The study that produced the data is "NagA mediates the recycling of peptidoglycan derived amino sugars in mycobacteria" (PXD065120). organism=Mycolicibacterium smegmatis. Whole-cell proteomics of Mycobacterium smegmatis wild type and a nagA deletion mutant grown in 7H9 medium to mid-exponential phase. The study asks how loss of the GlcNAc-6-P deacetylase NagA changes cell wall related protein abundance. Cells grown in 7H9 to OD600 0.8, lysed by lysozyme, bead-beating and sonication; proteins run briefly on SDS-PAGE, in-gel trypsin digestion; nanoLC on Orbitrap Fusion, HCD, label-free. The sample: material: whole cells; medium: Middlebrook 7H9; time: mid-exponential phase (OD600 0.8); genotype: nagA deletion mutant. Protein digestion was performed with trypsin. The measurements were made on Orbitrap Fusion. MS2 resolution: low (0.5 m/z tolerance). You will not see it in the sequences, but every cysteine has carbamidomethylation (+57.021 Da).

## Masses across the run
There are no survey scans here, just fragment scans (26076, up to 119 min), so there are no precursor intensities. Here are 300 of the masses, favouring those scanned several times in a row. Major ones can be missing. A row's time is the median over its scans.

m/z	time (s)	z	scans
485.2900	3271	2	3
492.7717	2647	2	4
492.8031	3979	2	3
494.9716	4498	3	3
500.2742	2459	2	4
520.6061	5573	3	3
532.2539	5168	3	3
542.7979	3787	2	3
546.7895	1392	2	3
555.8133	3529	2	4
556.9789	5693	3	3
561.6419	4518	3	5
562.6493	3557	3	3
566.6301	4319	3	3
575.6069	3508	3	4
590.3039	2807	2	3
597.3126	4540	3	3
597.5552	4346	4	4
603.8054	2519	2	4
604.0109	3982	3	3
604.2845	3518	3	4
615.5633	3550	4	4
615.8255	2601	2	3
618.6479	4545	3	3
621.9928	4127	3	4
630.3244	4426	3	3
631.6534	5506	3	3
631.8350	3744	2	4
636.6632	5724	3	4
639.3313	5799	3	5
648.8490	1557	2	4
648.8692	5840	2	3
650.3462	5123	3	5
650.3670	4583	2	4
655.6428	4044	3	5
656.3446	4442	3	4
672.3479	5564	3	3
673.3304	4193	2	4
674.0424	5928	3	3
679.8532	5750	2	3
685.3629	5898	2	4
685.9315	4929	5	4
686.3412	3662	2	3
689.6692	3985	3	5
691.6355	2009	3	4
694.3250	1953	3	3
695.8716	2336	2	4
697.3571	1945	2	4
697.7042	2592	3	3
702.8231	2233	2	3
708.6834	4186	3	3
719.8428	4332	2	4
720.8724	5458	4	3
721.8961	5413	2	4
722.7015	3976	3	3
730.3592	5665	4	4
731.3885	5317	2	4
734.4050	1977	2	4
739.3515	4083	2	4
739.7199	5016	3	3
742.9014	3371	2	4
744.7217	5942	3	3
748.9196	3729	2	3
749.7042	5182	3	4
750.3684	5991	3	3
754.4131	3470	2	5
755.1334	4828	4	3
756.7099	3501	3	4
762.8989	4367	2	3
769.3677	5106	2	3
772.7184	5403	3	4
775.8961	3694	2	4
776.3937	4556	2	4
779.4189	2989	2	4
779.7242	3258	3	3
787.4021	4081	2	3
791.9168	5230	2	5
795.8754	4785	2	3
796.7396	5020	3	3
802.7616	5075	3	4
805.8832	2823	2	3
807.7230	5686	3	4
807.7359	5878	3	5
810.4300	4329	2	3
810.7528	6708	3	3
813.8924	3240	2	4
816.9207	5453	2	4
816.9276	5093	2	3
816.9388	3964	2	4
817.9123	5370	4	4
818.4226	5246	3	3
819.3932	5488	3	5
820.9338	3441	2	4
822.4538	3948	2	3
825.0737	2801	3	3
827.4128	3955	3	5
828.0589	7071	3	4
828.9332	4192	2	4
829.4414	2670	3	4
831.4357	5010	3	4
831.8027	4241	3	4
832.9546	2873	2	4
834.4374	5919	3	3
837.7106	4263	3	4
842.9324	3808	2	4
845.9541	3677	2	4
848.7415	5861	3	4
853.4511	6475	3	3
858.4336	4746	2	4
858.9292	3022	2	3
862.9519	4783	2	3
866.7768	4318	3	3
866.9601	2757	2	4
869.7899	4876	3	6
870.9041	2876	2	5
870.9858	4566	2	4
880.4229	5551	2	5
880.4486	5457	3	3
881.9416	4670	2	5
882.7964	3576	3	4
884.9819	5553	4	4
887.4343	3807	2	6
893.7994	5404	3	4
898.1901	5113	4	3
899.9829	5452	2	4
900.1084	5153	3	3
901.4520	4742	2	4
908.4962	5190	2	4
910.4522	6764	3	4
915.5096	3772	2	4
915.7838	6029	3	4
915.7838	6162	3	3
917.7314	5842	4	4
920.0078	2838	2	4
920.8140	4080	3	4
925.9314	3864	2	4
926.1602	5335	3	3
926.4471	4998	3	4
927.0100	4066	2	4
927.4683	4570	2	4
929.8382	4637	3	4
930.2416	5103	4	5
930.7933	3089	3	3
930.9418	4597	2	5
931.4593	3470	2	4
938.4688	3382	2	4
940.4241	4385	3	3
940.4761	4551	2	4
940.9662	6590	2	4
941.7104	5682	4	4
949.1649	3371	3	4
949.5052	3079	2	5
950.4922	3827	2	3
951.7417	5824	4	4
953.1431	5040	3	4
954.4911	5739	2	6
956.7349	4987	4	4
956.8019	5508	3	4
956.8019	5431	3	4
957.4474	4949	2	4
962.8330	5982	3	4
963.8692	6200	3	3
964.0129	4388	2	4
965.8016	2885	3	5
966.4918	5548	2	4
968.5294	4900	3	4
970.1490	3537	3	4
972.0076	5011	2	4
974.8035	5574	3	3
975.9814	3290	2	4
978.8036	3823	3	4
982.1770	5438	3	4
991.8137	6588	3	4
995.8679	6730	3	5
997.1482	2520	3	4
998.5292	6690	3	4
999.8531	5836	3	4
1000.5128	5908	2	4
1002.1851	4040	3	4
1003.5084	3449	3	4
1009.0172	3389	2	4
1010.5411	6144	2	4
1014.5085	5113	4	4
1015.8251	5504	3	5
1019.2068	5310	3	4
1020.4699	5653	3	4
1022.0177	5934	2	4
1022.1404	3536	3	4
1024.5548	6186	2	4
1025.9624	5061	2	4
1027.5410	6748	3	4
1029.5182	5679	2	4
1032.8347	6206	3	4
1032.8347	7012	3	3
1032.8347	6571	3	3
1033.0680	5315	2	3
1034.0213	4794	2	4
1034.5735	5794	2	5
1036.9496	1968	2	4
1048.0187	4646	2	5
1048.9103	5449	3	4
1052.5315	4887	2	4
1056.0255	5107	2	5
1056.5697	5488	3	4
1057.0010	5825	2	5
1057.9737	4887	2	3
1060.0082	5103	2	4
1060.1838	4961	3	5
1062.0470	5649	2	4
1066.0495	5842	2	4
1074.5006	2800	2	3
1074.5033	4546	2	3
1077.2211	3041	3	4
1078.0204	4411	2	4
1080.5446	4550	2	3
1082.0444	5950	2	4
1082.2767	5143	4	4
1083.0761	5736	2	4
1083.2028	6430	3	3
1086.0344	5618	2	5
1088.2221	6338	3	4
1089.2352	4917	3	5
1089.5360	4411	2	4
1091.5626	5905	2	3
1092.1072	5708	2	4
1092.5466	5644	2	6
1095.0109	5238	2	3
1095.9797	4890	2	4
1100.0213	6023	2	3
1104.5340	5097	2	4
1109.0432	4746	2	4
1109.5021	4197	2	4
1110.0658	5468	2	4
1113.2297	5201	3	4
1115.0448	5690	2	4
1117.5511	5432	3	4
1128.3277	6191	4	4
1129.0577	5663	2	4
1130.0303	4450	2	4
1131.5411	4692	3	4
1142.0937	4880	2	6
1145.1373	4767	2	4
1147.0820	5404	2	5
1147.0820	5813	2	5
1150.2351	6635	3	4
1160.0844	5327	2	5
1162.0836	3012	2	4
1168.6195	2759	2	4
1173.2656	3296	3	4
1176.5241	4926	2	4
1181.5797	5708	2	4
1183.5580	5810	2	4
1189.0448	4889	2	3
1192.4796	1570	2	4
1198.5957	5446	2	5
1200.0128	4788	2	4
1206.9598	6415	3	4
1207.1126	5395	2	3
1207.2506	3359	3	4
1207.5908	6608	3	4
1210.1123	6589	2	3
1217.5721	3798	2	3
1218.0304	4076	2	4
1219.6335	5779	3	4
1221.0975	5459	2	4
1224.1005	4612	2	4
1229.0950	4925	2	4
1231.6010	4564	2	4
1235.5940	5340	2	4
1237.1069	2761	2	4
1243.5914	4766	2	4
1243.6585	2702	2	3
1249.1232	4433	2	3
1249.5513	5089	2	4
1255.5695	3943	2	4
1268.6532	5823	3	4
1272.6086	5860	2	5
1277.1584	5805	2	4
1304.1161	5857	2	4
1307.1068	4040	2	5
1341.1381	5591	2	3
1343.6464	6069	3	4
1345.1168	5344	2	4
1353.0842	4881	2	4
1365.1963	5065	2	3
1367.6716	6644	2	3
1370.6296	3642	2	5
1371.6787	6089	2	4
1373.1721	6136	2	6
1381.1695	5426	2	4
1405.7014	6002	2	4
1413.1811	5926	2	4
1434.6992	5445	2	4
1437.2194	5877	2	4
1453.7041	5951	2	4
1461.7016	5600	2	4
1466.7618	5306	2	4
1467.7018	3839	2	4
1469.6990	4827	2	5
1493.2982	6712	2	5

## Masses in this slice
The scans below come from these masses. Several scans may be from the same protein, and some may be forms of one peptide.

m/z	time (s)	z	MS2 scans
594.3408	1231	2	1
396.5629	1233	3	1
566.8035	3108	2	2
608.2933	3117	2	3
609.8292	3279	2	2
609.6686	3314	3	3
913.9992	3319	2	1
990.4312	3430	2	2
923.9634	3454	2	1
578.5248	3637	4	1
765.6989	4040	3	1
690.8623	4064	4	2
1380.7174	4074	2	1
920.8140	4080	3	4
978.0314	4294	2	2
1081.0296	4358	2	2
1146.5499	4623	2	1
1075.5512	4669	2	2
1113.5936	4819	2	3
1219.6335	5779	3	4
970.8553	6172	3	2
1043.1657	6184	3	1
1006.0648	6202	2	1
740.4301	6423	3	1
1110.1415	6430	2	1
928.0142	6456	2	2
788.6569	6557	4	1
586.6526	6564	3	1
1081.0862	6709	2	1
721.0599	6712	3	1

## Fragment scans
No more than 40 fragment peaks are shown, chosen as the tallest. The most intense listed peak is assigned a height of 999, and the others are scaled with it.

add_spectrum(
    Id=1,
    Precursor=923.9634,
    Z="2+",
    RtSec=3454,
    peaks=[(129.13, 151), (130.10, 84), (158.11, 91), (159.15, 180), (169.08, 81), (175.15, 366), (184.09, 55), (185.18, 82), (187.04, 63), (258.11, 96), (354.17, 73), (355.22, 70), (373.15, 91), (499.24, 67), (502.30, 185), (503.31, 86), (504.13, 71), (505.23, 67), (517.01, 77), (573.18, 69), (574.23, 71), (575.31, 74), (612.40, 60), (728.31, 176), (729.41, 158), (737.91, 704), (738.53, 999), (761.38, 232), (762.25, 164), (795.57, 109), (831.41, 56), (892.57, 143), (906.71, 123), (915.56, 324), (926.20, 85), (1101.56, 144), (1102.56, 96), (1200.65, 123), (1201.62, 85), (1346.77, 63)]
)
Likeliest peptide: WADGSIVSFRPEANAAR
ID confidence: very high
Peak assignments:
| m/z | ion |
|---|---|
| 158.11 | y1-17 |
| 175.15 | y1 |
| 258.11 | b2 |
| 373.15 | b3 |
| 499.24 | b5-18 |
| 502.30 | y5 |
| 612.40 | b6-18 |
| 728.31 | y7 |
| 729.41 | b7 |
| 737.91 | y14^2 |
| 795.57 | y15^2 |
| 831.41 | y16^2 |
| 1101.56 | b10-18 or y10-17 |
| 1200.65 | y11-17 |
| 1201.62 | y11-17 M+1 |

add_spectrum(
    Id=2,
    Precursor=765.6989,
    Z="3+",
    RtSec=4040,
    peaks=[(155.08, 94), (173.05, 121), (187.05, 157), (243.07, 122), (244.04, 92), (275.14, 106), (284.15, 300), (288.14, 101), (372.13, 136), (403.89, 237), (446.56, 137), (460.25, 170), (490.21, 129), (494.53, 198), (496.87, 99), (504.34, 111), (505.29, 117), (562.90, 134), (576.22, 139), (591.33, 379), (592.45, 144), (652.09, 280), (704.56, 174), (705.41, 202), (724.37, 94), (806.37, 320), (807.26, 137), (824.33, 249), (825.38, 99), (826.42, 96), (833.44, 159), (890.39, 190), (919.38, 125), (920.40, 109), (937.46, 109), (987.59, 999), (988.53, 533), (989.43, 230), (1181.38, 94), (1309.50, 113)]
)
Likeliest peptide: HHDGEFTIADGQPGEITMALR
ID confidence: very high
Peak assignments:
| m/z | ion |
|---|---|
| 275.14 | b2 |
| 288.14 | y2 |
| 372.13 | b3-18 |
| 490.21 | y4 |
| 494.53 | y9^2 |
| 576.22 | b5 |
| 591.33 | y5 |
| 592.45 | y5 M+1 |
| 704.56 | y6 |
| 806.37 | b7-18 |
| 807.26 | b7-18 M+1 |
| 824.33 | b7 |
| 825.38 | b7 M+1 |
| 833.44 | y7 |
| 890.39 | y8 |
| 919.38 | b8-18 |
| 937.46 | b8 |
| 987.59 | y9 |
| 988.53 | y9 M+1 |

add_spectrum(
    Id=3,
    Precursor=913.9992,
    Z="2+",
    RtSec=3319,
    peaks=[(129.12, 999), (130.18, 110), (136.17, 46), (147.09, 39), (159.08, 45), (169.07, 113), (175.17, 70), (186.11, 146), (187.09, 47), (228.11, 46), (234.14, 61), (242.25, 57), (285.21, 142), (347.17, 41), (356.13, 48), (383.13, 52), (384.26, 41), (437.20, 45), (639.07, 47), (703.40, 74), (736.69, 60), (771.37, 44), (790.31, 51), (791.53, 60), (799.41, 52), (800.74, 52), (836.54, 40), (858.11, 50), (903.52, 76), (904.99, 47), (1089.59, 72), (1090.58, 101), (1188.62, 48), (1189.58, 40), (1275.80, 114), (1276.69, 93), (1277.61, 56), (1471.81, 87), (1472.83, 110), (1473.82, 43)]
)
Likeliest peptide: GGIKPVSVWLSHEYVR
ID confidence: very high
Peak assignments:
| m/z | ion |
|---|---|
| 136.17 | immonium Y |
| 159.08 | immonium W |
| 175.17 | y1 |
| 228.11 | b3 |
| 356.13 | b4 |
| 437.20 | y3 |
| 703.40 | y5 |
| 736.69 | y12^2 |
| 790.31 | y6 |
| 791.53 | y13-18^2 |
| 800.74 | y13^2 |
| 903.52 | y7 |
| 904.99 | p-18^2 |
| 1089.59 | y8 |
| 1188.62 | y9 |
| 1189.58 | y9 M+1 |
| 1275.80 | y10 |
| 1276.69 | y10 M+1 |
| 1471.81 | y12 |

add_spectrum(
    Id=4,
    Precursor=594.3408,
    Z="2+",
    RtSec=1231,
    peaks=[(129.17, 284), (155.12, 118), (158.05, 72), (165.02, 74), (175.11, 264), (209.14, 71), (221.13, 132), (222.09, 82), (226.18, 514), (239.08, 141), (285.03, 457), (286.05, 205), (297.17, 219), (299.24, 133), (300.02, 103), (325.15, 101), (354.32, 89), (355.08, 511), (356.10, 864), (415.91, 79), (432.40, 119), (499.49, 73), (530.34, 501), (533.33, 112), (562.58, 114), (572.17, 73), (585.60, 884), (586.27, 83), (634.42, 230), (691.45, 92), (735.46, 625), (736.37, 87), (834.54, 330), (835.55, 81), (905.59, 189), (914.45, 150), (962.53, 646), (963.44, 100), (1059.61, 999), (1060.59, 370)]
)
Likeliest peptide: KPGAVTTTSAVR
ID confidence: very high
Peak assignments:
| m/z | ion |
|---|---|
| 158.05 | y1-17 |
| 175.11 | y1 |
| 209.14 | b2-17 |
| 226.18 | b2 |
| 354.32 | b4 |
| 432.40 | y4 |
| 530.34 | y11^2 |
| 533.33 | y5 |
| 585.60 | p-18^2 |
| 634.42 | y6 |
| 735.46 | y7 |
| 736.37 | y7 M+1 |
| 834.54 | y8 |
| 835.55 | y8 M+1 |
| 905.59 | y9 |
| 914.45 | b10 |
| 962.53 | y10 |
| 963.44 | y10 M+1 |
| 1059.61 | y11 |
| 1060.59 | y11 M+1 |

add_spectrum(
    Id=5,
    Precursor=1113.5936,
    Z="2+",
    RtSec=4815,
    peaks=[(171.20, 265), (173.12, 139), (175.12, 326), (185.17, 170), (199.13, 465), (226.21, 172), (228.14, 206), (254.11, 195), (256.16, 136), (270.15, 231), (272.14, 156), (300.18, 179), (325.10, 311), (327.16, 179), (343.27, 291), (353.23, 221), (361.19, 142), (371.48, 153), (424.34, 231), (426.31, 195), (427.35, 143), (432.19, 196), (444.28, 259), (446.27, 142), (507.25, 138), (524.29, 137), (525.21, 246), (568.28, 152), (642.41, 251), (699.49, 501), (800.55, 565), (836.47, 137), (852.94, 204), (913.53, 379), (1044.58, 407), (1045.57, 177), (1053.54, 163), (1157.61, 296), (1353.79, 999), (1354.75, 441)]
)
Likeliest peptide: VVATATSGADPVIMLTGPTPATR
ID confidence: very high
Peak assignments:
| m/z | ion |
|---|---|
| 171.20 | a2 |
| 175.12 | y1 |
| 199.13 | b2 |
| 270.15 | b3 |
| 343.27 | a4 |
| 353.23 | b4-18 |
| 424.34 | b5-18 |
| 426.31 | y4-18 |
| 444.28 | y4 |
| 525.21 | b6-18 |
| 642.41 | y6 |
| 699.49 | y7 |
| 800.55 | y8 |
| 913.53 | y9 |
| 1044.58 | y10 |
| 1045.57 | y10 M+1 |
| 1157.61 | y11 |
| 1353.79 | y13 |
| 1354.75 | y13 M+1 |

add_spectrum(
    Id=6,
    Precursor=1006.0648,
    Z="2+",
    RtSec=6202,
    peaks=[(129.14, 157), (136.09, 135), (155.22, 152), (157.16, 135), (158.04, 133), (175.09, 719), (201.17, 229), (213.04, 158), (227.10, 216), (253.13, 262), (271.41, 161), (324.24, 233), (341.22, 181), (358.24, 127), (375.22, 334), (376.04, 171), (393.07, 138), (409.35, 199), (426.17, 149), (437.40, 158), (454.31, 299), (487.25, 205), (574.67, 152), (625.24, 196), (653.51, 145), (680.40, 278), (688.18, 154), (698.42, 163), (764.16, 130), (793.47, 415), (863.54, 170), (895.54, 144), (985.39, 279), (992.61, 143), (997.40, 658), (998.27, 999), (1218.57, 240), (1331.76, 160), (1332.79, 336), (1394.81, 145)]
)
Likeliest peptide: RLAIPELPEEVFIESLR
ID confidence: very high
Peak assignments:
| m/z | ion |
|---|---|
| 129.14 | a1 |
| 157.16 | y1-18 |
| 175.09 | y1 |
| 253.13 | b2-17 |
| 324.24 | b3-17 |
| 341.22 | b3 |
| 358.24 | y3-17 |
| 375.22 | y3 |
| 454.31 | b4 |
| 487.25 | y4-17 |
| 680.40 | b6 |
| 793.47 | b7 |
| 863.54 | y7 |
| 992.61 | y8 |
| 997.40 | p-18^2 |
| 1218.57 | y10 |
| 1331.76 | y11 |
| 1394.81 | b12 |

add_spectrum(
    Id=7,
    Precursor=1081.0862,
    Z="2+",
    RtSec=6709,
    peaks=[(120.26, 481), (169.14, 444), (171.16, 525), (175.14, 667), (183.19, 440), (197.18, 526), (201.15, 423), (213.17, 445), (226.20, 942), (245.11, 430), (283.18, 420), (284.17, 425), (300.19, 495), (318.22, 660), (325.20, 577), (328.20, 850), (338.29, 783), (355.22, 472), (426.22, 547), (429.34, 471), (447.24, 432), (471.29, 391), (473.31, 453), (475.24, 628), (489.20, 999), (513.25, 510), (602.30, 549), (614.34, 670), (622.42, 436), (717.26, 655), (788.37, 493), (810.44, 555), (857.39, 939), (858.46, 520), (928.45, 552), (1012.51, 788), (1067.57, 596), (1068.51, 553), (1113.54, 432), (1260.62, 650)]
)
Likeliest peptide: IGFVPQGIGADLIATIEGFSR
ID confidence: low
Peak assignments:
| m/z | ion |
|---|---|
| 120.26 | immonium F |
| 171.16 | b2 |
| 175.14 | y1 |
| 300.19 | b3-18 |
| 318.22 | b3 |

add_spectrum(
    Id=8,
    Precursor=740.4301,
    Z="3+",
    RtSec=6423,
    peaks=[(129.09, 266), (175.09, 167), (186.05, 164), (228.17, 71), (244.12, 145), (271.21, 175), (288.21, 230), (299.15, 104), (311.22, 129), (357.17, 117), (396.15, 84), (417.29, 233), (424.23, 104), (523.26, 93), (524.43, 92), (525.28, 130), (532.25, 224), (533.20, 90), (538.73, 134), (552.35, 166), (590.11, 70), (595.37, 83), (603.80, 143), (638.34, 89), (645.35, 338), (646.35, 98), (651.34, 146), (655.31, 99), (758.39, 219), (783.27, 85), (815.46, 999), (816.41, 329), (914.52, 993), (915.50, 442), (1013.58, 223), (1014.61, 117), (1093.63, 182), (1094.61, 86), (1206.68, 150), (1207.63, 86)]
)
Likeliest peptide: GGALNEIKPVNLVVGLIDELR
ID confidence: very high
Peak assignments:
| m/z | ion |
|---|---|
| 175.09 | y1 |
| 186.05 | b3 |
| 271.21 | y2-17 or a4 |
| 288.21 | y2 |
| 299.15 | b4 |
| 396.15 | b5-17 |
| 417.29 | y3 |
| 525.28 | b6-17 |
| 532.25 | y4 |
| 533.20 | y4 M+1 |
| 603.80 | b12^2 |
| 638.34 | b7-17 |
| 645.35 | y5 |
| 646.35 | y5 M+1 |
| 655.31 | b7 |
| 758.39 | y6 |
| 815.46 | y7 |
| 816.41 | y7 M+1 |
| 914.52 | y8 |
| 915.50 | y8 M+1 |
| 1013.58 | y9 |
| 1014.61 | y9 M+1 |
| 1093.63 | b11 |
| 1094.61 | b11 M+1 |
| 1206.68 | b12 |
| 1207.63 | b12 M+1 |

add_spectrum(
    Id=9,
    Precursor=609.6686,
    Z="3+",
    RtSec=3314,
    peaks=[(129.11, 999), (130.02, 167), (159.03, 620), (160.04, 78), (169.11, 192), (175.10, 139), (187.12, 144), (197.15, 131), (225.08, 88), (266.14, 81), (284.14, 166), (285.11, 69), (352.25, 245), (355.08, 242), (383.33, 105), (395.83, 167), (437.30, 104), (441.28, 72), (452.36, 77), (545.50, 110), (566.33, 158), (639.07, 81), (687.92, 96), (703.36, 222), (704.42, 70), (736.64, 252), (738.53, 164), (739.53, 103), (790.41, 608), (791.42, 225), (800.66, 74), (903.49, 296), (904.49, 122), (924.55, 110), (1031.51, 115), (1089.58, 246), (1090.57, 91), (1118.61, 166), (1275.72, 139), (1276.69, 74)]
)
The same neutral mass as scan 3, in a different charge state and at about the same time. Recurring here: scan 3's y3, y5, y6, y7, y8, y10, y12^2 and y13^2.
Likeliest peptide: GGIKPVSVWLSHEYVR
ID confidence: very high
Peak assignments:
| m/z | ion |
|---|---|
| 159.03 | immonium W |
| 175.10 | y1 |
| 284.14 | y4^2 |
| 352.25 | y5^2 |
| 395.83 | y6^2 |
| 437.30 | y3 |
| 452.36 | y7^2 |
| 545.50 | y8^2 |
| 566.33 | y4 |
| 687.92 | y11^2 |
| 703.36 | y5 |
| 704.42 | y5 M+1 |
| 736.64 | y12^2 |
| 738.53 | b8 |
| 790.41 | y6 |
| 791.42 | y6 M+1 |
| 800.66 | y13^2 |
| 903.49 | y7 |
| 904.49 | y7 M+1 |
| 924.55 | b9 |
| 1089.58 | y8 |
| 1090.57 | y8 M+1 |
| 1275.72 | y10 |
| 1276.69 | y10 M+1 |

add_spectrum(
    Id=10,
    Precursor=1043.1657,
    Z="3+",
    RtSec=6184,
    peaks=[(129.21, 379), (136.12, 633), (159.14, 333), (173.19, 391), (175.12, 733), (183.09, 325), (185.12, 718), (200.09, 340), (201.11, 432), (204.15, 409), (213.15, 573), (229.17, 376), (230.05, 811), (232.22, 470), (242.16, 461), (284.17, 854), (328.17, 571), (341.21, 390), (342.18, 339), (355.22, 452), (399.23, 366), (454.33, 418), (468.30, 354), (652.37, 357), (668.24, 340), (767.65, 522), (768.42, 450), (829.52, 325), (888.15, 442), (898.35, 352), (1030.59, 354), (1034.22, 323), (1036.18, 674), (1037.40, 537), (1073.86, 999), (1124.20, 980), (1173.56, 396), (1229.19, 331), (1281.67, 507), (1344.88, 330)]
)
Likeliest peptide: no peptide assigned

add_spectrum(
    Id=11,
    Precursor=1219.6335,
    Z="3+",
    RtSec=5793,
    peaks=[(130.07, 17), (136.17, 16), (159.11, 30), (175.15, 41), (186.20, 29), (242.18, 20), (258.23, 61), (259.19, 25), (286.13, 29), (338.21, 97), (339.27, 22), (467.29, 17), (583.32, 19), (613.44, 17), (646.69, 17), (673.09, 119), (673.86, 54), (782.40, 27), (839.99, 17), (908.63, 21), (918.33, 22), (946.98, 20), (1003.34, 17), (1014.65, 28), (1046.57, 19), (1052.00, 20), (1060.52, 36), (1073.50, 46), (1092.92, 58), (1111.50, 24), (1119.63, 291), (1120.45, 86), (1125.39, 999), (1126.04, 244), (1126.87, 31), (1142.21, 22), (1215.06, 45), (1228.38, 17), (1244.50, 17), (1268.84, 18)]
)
Likeliest peptide: WVPPAGGEESLYLRPFVIATEPGLGVRPSNEYR
ID confidence: high
Peak assignments:
| m/z | ion |
|---|---|
| 136.17 | immonium Y |
| 175.15 | y1 |
| 258.23 | a2 |
| 286.13 | b2 |
| 338.21 | y2 |
| 467.29 | y3 |
| 673.09 | y12^2 |
| 1060.52 | y9-17 |
| 1092.92 | b20^2 |

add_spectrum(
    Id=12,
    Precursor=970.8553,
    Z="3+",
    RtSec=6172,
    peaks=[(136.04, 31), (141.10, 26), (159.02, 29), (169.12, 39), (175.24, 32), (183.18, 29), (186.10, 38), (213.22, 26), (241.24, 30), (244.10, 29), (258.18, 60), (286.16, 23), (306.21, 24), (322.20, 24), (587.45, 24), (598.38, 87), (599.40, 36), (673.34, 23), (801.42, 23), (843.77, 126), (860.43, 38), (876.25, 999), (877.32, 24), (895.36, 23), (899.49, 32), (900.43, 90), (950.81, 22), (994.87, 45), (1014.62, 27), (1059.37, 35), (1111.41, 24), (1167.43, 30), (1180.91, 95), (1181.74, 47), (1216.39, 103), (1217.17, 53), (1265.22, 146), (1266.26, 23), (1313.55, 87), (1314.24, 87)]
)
Likeliest peptide: WVPPAGGEESLYLRPFVIATEPGLGVR
ID confidence: high
Peak assignments:
| m/z | ion |
|---|---|
| 136.04 | immonium Y |
| 175.24 | y1 |
| 258.18 | a2 |
| 286.16 | b2 |
| 598.38 | y6 |
| 599.40 | y6 M+1 |
| 843.77 | y24^3 |
| 876.25 | y25^3 |
| 899.49 | y9 |
| 900.43 | b16^2 |
| 994.87 | y18^2 |
| 1059.37 | y19^2 |
| 1180.91 | y22^2 |
| 1216.39 | y23^2 |
| 1313.55 | y25^2 |

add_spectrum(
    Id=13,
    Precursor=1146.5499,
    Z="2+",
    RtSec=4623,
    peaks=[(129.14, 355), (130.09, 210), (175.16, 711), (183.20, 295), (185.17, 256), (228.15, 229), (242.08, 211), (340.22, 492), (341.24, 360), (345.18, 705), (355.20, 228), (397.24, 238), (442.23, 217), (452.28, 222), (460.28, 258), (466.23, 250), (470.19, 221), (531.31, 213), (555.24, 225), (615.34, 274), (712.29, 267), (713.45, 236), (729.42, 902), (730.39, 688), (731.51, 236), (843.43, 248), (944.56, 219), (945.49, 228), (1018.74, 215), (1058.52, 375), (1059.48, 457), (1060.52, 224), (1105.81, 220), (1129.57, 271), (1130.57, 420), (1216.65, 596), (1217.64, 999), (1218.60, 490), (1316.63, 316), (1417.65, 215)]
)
Likeliest peptide: MNSGPLEFTVSANTNPATDAVR
ID confidence: high
Peak assignments:
| m/z | ion |
|---|---|
| 175.16 | y1 |
| 228.15 | b2-18 |
| 345.18 | y3 |
| 442.23 | y4-18 |
| 460.28 | y4 |
| 470.19 | b5-17 |
| 615.34 | y6-17 |
| 712.29 | b7-17 |
| 729.42 | y7 |
| 843.43 | y8 |
| 944.56 | y9 |
| 1058.52 | y10 |
| 1059.48 | b10-17 |
| 1060.52 | b10-17 M+1 |
| 1129.57 | y11 |
| 1216.65 | y12 |

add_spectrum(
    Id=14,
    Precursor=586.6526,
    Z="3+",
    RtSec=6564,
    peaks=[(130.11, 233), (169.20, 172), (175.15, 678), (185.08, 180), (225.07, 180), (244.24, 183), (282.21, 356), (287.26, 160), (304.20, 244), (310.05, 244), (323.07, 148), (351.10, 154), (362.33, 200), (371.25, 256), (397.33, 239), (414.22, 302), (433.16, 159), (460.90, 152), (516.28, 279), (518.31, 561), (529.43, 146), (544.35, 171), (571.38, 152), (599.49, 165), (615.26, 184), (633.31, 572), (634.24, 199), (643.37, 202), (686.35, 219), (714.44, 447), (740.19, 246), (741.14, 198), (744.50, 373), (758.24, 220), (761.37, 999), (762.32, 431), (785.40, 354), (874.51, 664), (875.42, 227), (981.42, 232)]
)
Likeliest peptide: APLADFVAVLQDTLER
ID confidence: very high
Peak assignments:
| m/z | ion |
|---|---|
| 169.20 | b2 |
| 175.15 | y1 |
| 282.21 | b3 |
| 287.26 | y2-17 |
| 304.20 | y2 |
| 518.31 | y4 |
| 615.26 | b6 |
| 633.31 | y5 |
| 634.24 | y5 M+1 |
| 714.44 | b7 |
| 761.37 | y6 |
| 762.32 | y6 M+1 |
| 785.40 | b8 |
| 874.51 | y7 |
| 875.42 | y7 M+1 |

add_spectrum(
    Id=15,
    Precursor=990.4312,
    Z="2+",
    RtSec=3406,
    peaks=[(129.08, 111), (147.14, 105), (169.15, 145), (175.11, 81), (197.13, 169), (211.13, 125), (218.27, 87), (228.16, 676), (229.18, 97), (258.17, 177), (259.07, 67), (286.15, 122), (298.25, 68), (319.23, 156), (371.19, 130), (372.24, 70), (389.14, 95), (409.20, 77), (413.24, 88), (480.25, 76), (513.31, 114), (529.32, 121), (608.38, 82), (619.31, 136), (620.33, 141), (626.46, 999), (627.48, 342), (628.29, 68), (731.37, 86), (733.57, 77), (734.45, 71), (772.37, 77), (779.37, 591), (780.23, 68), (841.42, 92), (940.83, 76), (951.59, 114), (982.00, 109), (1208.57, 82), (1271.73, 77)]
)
Likeliest peptide: VPMGSDGGAWAGDPETNYR
ID confidence: high
Peak assignments:
| m/z | ion |
|---|---|
| 169.15 | a2 |
| 175.11 | y1 |
| 197.13 | b2 |
| 626.46 | b7-18 |
| 627.48 | b7-18 M+1 |
| 772.37 | b9 |
| 779.37 | y6 |
| 780.23 | y6 M+1 |
| 940.83 | y18^2 |
| 951.59 | y8 |
| 1208.57 | y10 |

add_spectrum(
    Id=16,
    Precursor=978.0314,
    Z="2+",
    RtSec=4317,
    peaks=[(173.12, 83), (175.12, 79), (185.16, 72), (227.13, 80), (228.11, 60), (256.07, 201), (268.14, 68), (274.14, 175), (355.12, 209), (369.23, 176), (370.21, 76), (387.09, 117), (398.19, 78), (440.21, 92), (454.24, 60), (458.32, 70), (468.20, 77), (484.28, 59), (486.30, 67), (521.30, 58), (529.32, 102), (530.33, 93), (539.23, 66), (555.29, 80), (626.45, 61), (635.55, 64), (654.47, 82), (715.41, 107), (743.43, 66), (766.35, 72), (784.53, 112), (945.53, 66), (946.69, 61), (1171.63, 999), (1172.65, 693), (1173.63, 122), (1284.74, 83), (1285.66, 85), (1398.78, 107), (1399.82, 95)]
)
Likeliest peptide: TATLVANLPETTGGVQLNR
ID confidence: very high
Peak assignments:
| m/z | ion |
|---|---|
| 173.12 | b2 |
| 175.12 | y1 |
| 256.07 | b3-18 |
| 274.14 | b3 |
| 369.23 | b4-18 |
| 387.09 | b4 |
| 458.32 | a5 |
| 468.20 | b5-18 |
| 486.30 | b5 |
| 529.32 | a6 |
| 530.33 | y4 |
| 539.23 | b6-18 |
| 654.47 | b7-17 |
| 743.43 | y7 |
| 766.35 | b8-18 |
| 784.53 | b8 |
| 945.53 | y9 |
| 1171.63 | y11 |
| 1172.65 | y11 M+1 |
| 1284.74 | y12 |
| 1398.78 | y13 |
| 1399.82 | y13 M+1 |

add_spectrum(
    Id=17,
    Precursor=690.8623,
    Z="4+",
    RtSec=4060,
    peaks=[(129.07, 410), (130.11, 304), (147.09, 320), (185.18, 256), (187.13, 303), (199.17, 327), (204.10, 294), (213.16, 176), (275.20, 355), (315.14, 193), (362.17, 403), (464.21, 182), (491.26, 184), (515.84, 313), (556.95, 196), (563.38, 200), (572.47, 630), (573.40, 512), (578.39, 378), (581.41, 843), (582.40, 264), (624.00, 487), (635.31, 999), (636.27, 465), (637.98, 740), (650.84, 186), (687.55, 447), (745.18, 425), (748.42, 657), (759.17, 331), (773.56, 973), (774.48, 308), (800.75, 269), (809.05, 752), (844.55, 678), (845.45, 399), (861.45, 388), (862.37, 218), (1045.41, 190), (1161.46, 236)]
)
Likeliest peptide: INHVHTGGNSSGIVDGAALVLIGSESAGK
ID confidence: very high
Peak assignments:
| m/z | ion |
|---|---|
| 129.07 | y1-18 |
| 147.09 | y1 |
| 204.10 | y2 |
| 275.20 | y3 |
| 362.17 | y4 |
| 464.21 | b4 |
| 491.26 | y5 |
| 563.38 | b18^3 |
| 578.39 | y6 |
| 581.41 | b12^2 |
| 635.31 | y7 |
| 636.27 | y7 M+1 |
| 637.98 | b13^2 |
| 687.55 | b14^2 |
| 745.18 | b15^2 |
| 748.42 | y8 |
| 773.56 | b16^2 |
| 800.75 | y17^2 or b25^3 |
| 809.05 | b17^2 |
| 844.55 | b18^2 |
| 861.45 | y9 |
| 862.37 | y9 M+1 |
| 1161.46 | b12 |

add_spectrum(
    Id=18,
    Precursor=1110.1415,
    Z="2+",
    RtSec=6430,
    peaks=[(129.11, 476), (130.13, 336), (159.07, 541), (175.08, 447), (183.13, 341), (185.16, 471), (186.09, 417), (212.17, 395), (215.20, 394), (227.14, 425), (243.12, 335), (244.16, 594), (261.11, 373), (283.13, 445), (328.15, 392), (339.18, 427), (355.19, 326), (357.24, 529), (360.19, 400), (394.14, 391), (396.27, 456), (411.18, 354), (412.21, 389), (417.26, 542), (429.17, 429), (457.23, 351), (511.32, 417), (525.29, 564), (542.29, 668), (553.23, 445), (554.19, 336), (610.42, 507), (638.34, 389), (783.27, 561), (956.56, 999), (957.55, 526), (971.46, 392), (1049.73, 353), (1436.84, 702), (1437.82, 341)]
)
Likeliest peptide: GGALNEIKPVNLVVGLIDELR
ID confidence: high
Peak assignments:
| m/z | ion |
|---|---|
| 175.08 | y1 |
| 417.26 | y3 |
| 542.29 | b6 |
| 638.34 | b7-17 |
| 783.27 | y14^2 or b8 |
| 1436.84 | y13 |
| 1437.82 | y13 M+1 |

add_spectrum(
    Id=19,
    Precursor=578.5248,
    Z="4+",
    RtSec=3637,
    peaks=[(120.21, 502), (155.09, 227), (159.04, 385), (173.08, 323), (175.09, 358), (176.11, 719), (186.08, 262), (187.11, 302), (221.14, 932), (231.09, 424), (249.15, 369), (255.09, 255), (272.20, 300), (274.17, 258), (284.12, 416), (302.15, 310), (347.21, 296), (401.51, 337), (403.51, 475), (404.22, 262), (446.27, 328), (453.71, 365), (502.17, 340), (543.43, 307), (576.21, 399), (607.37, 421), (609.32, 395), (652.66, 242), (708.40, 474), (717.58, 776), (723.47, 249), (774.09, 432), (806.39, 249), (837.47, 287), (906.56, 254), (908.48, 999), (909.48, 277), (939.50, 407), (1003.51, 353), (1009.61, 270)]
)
Relative to scan 2, this peptide measures about 16.00 Da heavier. Shared peaks include that scan's b5. Moved by the same mass: that scan's y5 to 607.37, y8 to 906.56, y9 to 1003.51.
Likeliest peptide: HHDGEFTIADGQPGEITM[Oxidation]ALR
ID confidence: high
Peak assignments:
| m/z | ion |
|---|---|
| 120.21 | immonium F |
| 175.09 | y1 |
| 576.21 | b5 |
| 607.37 | y5 |
| 652.66 | y12^2 |
| 723.47 | b6 or b14-17^2 |
| 806.39 | b7-18 |
| 906.56 | y8 |
| 1003.51 | y9 |

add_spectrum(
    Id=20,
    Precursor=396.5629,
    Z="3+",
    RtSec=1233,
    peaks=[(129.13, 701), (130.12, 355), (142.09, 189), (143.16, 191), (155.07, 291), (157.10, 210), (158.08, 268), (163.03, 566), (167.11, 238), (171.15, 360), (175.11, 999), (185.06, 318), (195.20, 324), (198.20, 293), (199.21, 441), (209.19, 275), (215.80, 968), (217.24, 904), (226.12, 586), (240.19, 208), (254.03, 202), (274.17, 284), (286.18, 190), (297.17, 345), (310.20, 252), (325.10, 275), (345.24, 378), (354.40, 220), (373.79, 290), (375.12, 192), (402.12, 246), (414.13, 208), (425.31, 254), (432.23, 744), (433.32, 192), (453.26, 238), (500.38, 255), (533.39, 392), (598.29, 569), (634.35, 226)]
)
The same neutral mass as scan 4, in a different charge state and at about the same time. Recurring here: scan 4's b2, y1, y4, y5 and y6.
Likeliest peptide: KPGAVTTTSAVR
ID confidence: very high
Peak assignments:
| m/z | ion |
|---|---|
| 142.09 | b3^2 |
| 157.10 | y1-18 |
| 158.08 | y1-17 |
| 175.11 | y1 |
| 198.20 | a2 |
| 226.12 | b2 |
| 274.17 | y2 |
| 345.24 | y3 |
| 425.31 | a5 |
| 432.23 | y4 |
| 433.32 | y4 M+1 |
| 453.26 | b5 or y9^2 |
| 533.39 | y5 |
| 634.35 | y6 |

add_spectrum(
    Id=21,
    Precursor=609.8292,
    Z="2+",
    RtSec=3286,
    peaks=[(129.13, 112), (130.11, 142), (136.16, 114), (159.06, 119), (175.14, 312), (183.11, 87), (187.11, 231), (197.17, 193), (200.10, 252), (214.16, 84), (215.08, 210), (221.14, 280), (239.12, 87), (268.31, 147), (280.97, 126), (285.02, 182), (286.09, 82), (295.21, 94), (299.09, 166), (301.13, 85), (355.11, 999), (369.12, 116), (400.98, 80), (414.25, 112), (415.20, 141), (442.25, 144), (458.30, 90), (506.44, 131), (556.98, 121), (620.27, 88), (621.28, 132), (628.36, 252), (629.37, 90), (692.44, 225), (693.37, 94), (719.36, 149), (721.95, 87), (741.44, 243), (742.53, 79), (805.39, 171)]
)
Likeliest peptide: LTAQIADALM[Oxidation]R
ID confidence: very high
Peak assignments:
| m/z | ion |
|---|---|
| 175.14 | y1 |
| 187.11 | a2 |
| 197.17 | b2-18 |
| 215.08 | b2 |
| 414.25 | b4 |
| 621.28 | y5 |
| 692.44 | y6 |
| 693.37 | y6 M+1 |
| 805.39 | y7 |

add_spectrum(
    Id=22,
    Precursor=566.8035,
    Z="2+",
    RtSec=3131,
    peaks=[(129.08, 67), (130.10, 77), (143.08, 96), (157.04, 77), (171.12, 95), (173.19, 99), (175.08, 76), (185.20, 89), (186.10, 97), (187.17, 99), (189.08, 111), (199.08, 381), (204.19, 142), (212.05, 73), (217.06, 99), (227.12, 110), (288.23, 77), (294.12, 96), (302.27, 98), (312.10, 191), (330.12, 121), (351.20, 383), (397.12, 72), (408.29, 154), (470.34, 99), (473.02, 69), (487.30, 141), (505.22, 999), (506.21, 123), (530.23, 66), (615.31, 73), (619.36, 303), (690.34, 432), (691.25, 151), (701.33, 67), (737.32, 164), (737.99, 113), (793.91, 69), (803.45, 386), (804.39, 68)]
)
Likeliest peptide: ESILANPGFGK
ID confidence: very high
Peak assignments:
| m/z | ion |
|---|---|
| 129.08 | y1-18 |
| 130.10 | y1-17 |
| 186.10 | y2-18 |
| 187.17 | y2-17 |
| 189.08 | a2 |
| 199.08 | b2-18 |
| 204.19 | y2 |
| 217.06 | b2 |
| 302.27 | a3 |
| 312.10 | b3-18 |
| 330.12 | b3 |
| 351.20 | y3 |
| 408.29 | y4 |
| 487.30 | y5-18 |
| 505.22 | y5 |
| 506.21 | y5 M+1 |
| 619.36 | y6 |
| 690.34 | y7 |
| 691.25 | y7 M+1 |
| 803.45 | y8 |
| 804.39 | y8 M+1 |

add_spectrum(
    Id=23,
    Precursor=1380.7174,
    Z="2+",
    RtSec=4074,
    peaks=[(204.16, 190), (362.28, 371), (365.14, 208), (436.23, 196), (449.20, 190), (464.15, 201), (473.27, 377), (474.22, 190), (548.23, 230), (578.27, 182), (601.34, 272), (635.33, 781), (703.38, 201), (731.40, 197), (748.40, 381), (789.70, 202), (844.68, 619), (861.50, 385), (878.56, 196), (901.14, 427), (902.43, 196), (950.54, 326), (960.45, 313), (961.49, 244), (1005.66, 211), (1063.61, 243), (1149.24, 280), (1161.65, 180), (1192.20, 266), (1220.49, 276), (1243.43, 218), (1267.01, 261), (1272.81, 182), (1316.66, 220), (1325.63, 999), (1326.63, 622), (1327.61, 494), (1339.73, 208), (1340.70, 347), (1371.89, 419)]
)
Same neutral mass as scan 17, at another charge and at about the same time. Shared peaks include that scan's b12, b18^2, y2, y4, y6, y7, y8 and y9.
Likeliest peptide: INHVHTGGNSSGIVDGAALVLIGSESAGK
ID confidence: very high
Peak assignments:
| m/z | ion |
|---|---|
| 204.16 | y2 |
| 362.28 | y4 |
| 365.14 | b3 |
| 436.23 | a4 |
| 464.15 | b4 |
| 473.27 | y5-18 |
| 578.27 | y6 |
| 601.34 | b5 |
| 635.33 | y7 |
| 731.40 | a7 or y8-17 |
| 748.40 | y8 |
| 844.68 | b18^2 |
| 861.50 | y9 |
| 901.14 | b19^2 |
| 902.43 | a9 |
| 950.54 | b20^2 |
| 960.45 | y10 |
| 961.49 | y10 M+1 |
| 1063.61 | b22^2 |
| 1149.24 | y25^2 |
| 1161.65 | b12 |
| 1272.81 | y14 |
| 1371.89 | p-18^2 |

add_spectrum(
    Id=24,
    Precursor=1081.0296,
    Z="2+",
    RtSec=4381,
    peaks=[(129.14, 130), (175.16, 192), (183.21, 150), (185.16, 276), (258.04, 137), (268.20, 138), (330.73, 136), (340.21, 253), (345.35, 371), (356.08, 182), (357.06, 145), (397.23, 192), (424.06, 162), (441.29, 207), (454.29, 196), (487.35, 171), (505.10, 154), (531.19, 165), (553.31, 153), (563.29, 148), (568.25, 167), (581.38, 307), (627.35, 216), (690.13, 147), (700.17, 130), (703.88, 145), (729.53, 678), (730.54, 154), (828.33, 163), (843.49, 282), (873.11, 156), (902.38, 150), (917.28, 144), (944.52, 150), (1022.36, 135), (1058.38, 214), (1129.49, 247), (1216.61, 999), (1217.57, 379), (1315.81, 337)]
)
Compared with scan 13, the neutral mass is about 131.04 Da lighter. Shared peaks include scan 13's y1, y3, y7, y8, y9, y10, y11 and y12.
Likeliest peptide: NSGPLEFTVSANTNPATDAVR
ID confidence: very high
Peak assignments:
| m/z | ion |
|---|---|
| 175.16 | y1 |
| 185.16 | b2-17 |
| 345.35 | y3 |
| 356.08 | b4 |
| 441.29 | a5 |
| 581.38 | b6-17 |
| 729.53 | y7 |
| 730.54 | y7 M+1 |
| 828.33 | b8-18 |
| 843.49 | y8 |
| 944.52 | y9 |
| 1058.38 | y10 |
| 1129.49 | y11 |
| 1216.61 | y12 |
| 1315.81 | y13 |

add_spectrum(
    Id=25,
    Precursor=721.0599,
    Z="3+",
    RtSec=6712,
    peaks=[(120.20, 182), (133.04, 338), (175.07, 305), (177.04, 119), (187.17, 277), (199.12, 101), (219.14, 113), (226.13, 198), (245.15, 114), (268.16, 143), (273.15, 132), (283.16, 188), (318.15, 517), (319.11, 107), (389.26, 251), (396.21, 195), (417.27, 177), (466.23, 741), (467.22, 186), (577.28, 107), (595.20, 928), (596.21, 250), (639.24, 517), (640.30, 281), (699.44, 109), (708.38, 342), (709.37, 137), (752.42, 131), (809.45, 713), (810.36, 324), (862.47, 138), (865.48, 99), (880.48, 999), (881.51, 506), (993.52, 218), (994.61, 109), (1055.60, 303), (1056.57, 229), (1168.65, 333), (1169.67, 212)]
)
Likeliest peptide: IGFVPQGIGADLIATIEGFSR
ID confidence: very high
Peak assignments:
| m/z | ion |
|---|---|
| 120.20 | immonium F |
| 175.07 | y1 |
| 245.15 | y2-17 |
| 318.15 | b3 |
| 389.26 | a4 |
| 417.27 | b4 |
| 466.23 | y4 |
| 467.22 | y4 M+1 |
| 577.28 | y5-18 |
| 595.20 | y5 |
| 596.21 | y5 M+1 |
| 699.44 | b7 |
| 708.38 | y6 |
| 709.37 | y6 M+1 |
| 809.45 | y7 |
| 810.36 | y7 M+1 |
| 862.47 | y8-18 |
| 880.48 | y8 |
| 881.51 | y8 M+1 |
| 993.52 | y9 |
| 994.61 | y9 M+1 |
| 1055.60 | b11 |
| 1056.57 | b11 M+1 |
| 1168.65 | b12 |
| 1169.67 | b12 M+1 |

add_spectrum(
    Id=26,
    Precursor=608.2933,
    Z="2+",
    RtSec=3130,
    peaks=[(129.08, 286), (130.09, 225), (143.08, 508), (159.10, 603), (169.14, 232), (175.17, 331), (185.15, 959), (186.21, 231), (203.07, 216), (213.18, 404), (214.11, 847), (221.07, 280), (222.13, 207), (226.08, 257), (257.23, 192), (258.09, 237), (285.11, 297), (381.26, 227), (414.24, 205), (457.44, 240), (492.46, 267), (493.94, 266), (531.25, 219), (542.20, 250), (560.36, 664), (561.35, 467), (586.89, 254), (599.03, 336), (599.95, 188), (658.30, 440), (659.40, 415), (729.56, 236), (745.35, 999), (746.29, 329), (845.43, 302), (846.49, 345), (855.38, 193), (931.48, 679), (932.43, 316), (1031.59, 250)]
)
Likeliest peptide: AAAAWSGGYFSK
ID confidence: very high
Peak assignments:
| m/z | ion |
|---|---|
| 129.08 | y1-18 |
| 143.08 | b2 |
| 159.10 | immonium W |
| 214.11 | b3 |
| 257.23 | a4 |
| 285.11 | b4 |
| 381.26 | y3 |
| 457.44 | y8-18^2 |
| 599.03 | p-18^2 |
| 658.30 | y6 |
| 745.35 | y7 |
| 746.29 | y7 M+1 |
| 931.48 | y8 |
| 932.43 | y8 M+1 |

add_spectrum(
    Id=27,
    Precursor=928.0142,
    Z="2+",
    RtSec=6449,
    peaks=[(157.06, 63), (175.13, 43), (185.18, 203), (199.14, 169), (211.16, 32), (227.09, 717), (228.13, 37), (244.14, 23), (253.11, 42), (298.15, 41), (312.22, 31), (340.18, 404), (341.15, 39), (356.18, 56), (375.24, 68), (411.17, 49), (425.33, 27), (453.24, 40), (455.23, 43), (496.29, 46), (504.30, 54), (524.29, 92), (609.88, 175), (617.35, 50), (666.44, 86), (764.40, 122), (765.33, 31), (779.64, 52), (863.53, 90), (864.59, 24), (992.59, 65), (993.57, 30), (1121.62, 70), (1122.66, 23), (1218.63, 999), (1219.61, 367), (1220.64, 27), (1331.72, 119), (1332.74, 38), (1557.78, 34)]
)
Against scan 6, this peptide measures about 156.10 Da lighter. The peaks in common include scan 6's y1, y3, y10 and y11. Shifted by that mass: scan 6's b3 to 185.18 (b2 here), b4 to 298.15 (b3 here), b6 to 524.29 (b5 here).
Likeliest peptide: LAIPELPEEVFIESLR
ID confidence: very high
Peak assignments:
| m/z | ion |
|---|---|
| 175.13 | y1 |
| 185.18 | b2 |
| 298.15 | b3 |
| 375.24 | y3 |
| 496.29 | a5 |
| 504.30 | y4 |
| 524.29 | b5 |
| 609.88 | y10^2 |
| 617.35 | y5 |
| 666.44 | y11^2 |
| 764.40 | y6 |
| 765.33 | y6 M+1 |
| 779.64 | y13^2 |
| 863.53 | y7 or b8 |
| 1121.62 | y9 |
| 1122.66 | y9 M+1 |
| 1218.63 | y10 |
| 1219.61 | y10 M+1 |
| 1331.72 | y11 |
| 1332.74 | y11 M+1 |
| 1557.78 | y13 |

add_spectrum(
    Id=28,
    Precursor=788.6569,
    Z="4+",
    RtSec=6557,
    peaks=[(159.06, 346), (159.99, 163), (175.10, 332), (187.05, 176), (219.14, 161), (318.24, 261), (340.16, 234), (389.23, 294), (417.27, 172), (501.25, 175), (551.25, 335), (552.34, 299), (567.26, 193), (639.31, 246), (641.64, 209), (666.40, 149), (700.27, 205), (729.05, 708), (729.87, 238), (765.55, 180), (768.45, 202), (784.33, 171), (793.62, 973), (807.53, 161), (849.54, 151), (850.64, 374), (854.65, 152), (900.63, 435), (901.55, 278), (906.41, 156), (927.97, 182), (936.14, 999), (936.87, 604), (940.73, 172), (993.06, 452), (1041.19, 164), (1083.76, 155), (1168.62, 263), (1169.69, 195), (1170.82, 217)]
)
Against scan 25, this peptide measures about 990.44 Da heavier. Recurring here: scan 25's b3, b4, b12 and y1.
Likeliest peptide: IGFVPQGIGADLIATIEGFSREDVDAYAAR
ID confidence: very high
Peak assignments:
| m/z | ion |
|---|---|
| 159.06 | y3^2 |
| 175.10 | y1 |
| 318.24 | b3 |
| 389.23 | a4 |
| 417.27 | b4 |
| 551.25 | y5 |
| 567.26 | y15^3 |
| 666.40 | y6 |
| 729.05 | y13^2 |
| 765.55 | y7 |
| 793.62 | y14^2 |
| 900.63 | y16^2 |
| 936.14 | y17^2 |
| 1168.62 | b12 |
| 1169.69 | b12 M+1 |
| 1170.82 | y22^2 |

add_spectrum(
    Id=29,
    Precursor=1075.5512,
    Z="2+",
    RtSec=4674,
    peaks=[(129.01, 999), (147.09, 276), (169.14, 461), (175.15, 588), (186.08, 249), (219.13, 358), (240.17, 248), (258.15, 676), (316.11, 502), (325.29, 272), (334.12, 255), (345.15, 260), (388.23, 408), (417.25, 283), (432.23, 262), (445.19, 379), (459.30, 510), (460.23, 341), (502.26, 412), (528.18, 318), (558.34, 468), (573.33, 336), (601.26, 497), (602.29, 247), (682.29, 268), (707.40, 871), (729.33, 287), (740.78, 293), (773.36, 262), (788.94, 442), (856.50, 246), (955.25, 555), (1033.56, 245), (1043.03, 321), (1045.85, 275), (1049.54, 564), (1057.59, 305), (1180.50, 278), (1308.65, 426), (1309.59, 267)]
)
Likeliest peptide: LKPAFEGVGAMGGFDDVALQK
ID confidence: high
Peak assignments:
| m/z | ion |
|---|---|
| 129.01 | y1-18 |
| 147.09 | y1 |
| 258.15 | y2-17 |
| 388.23 | y3 |
| 459.30 | y4 |
| 558.34 | y5 |
| 955.25 | y19^2 |
| 1049.54 | y10 |
| 1180.50 | y11 |
| 1308.65 | y13 |
| 1309.59 | y13 M+1 |

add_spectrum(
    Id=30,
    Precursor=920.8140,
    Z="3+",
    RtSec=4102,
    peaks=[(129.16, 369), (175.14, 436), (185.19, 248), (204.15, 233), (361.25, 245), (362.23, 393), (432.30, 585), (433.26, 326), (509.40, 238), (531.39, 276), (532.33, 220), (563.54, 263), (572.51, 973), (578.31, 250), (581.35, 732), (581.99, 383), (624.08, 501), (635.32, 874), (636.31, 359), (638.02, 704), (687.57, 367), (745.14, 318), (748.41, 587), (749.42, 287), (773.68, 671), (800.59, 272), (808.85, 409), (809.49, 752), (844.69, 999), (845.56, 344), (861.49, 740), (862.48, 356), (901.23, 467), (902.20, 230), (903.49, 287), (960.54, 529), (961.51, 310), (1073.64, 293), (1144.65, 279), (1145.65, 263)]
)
Same neutral mass as scan 17, in a different charge state. Recurring here: scan 17's b18^2, b18^3, y2, y4, y6, y7, y8 and y9.
Likeliest peptide: INHVHTGGNSSGIVDGAALVLIGSESAGK
ID confidence: very high
Peak assignments:
| m/z | ion |
|---|---|
| 129.16 | y1-18 |
| 204.15 | y2 |
| 362.23 | y4 |
| 509.40 | b10^2 |
| 563.54 | b18^3 |
| 578.31 | y6 |
| 581.35 | b12^2 |
| 635.32 | y7 |
| 636.31 | y7 M+1 |
| 638.02 | b13^2 |
| 687.57 | b14^2 |
| 745.14 | b15^2 |
| 748.41 | y8 |
| 749.42 | y8 M+1 |
| 773.68 | b16^2 |
| 808.85 | b17^2 |
| 844.69 | b18^2 |
| 861.49 | y9 |
| 862.48 | y9 M+1 |
| 901.23 | b19^2 |
| 960.54 | y10 |
| 961.51 | y10 M+1 |
| 1073.64 | y11 |
| 1144.65 | y12 |

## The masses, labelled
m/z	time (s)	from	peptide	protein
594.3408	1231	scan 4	KPGAVTTTSAVR	folE
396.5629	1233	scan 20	KPGAVTTTSAVR	folE
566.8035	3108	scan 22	ESILANPGFGK	ilvE
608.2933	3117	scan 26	AAAAWSGGYFSK	Acetyl-CoA acetyltransferase (A0R466)
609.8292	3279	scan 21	LTAQIADALM[Oxidation]R	folE
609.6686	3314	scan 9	GGIKPVSVWLSHEYVR	ilvE
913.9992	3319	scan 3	GGIKPVSVWLSHEYVR	ilvE
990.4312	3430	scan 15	VPMGSDGGAWAGDPETNYR	Acetyl-CoA acetyltransferase (A0R466)
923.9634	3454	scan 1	WADGSIVSFRPEANAAR	ilvE
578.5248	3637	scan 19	HHDGEFTIADGQPGEITM[Oxidation]ALR	ilvE
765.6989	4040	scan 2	HHDGEFTIADGQPGEITMALR	ilvE
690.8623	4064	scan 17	INHVHTGGNSSGIVDGAALVLIGSESAGK	Acetyl-CoA acetyltransferase (A0R466)
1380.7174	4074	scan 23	INHVHTGGNSSGIVDGAALVLIGSESAGK	Acetyl-CoA acetyltransferase (A0R466)
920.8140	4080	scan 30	INHVHTGGNSSGIVDGAALVLIGSESAGK	Acetyl-CoA acetyltransferase (A0R466)
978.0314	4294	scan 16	TATLVANLPETTGGVQLNR	Acetyl-CoA acetyltransferase (A0R466)
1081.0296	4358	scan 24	NSGPLEFTVSANTNPATDAVR	ilvE
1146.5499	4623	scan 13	MNSGPLEFTVSANTNPATDAVR	ilvE
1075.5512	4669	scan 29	LKPAFEGVGAMGGFDDVALQK	Acetyl-CoA acetyltransferase (A0R466)
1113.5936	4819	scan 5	VVATATSGADPVIMLTGPTPATR	Acetyl-CoA acetyltransferase (A0R466)
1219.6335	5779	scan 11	WVPPAGGEESLYLRPFVIATEPGLGVRPSNEYR	ilvE
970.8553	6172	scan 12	WVPPAGGEESLYLRPFVIATEPGLGVR	ilvE
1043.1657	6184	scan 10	unassigned	-
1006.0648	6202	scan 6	RLAIPELPEEVFIESLR	ilvE
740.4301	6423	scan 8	GGALNEIKPVNLVVGLIDELR	Acetyl-CoA acetyltransferase (A0R466)
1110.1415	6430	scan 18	GGALNEIKPVNLVVGLIDELR	Acetyl-CoA acetyltransferase (A0R466)
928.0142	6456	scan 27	LAIPELPEEVFIESLR	ilvE
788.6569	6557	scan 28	IGFVPQGIGADLIATIEGFSREDVDAYAAR	Acetyl-CoA acetyltransferase (A0R466)
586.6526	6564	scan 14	APLADFVAVLQDTLER	Conserved hypothetical proline rich protein (I7GDB0)
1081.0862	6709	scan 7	IGFVPQGIGADLIATIEGFSR (uncertain)	Acetyl-CoA acetyltransferase (A0R466), if the peptide is right
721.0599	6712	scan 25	IGFVPQGIGADLIATIEGFSR	Acetyl-CoA acetyltransferase (A0R466)

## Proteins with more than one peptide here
- Scans 1, 2, 3, 6, 9, 11, 12, 13, 19, 22, 24 and 27: 10 peptides of Branched-chain-amino-acid aminotransferase (ilvE, A0R066). These scans cover residues 1-33, 85-101, 108-124, 133-165, 179-194 and 326-346 of its 368 residues.
- Scans 4, 20 and 21: 2 peptides of GTP cyclohydrolase 1 (folE, I7FU46). These scans cover residues 137-147 and 172-183 of its 203 residues.
- Scans 5, 8, 15, 16, 17, 18, 23, 25, 26, 28, 29 and 30: 9 peptides of Acetyl-CoA acetyltransferase (MSMEG_5721, A0R466). These scans cover residues 20-40, 72-90, 125-173, 178-189, 221-241, 248-276 and 286-308 of its 403 residues. Scan 7 may belong here too.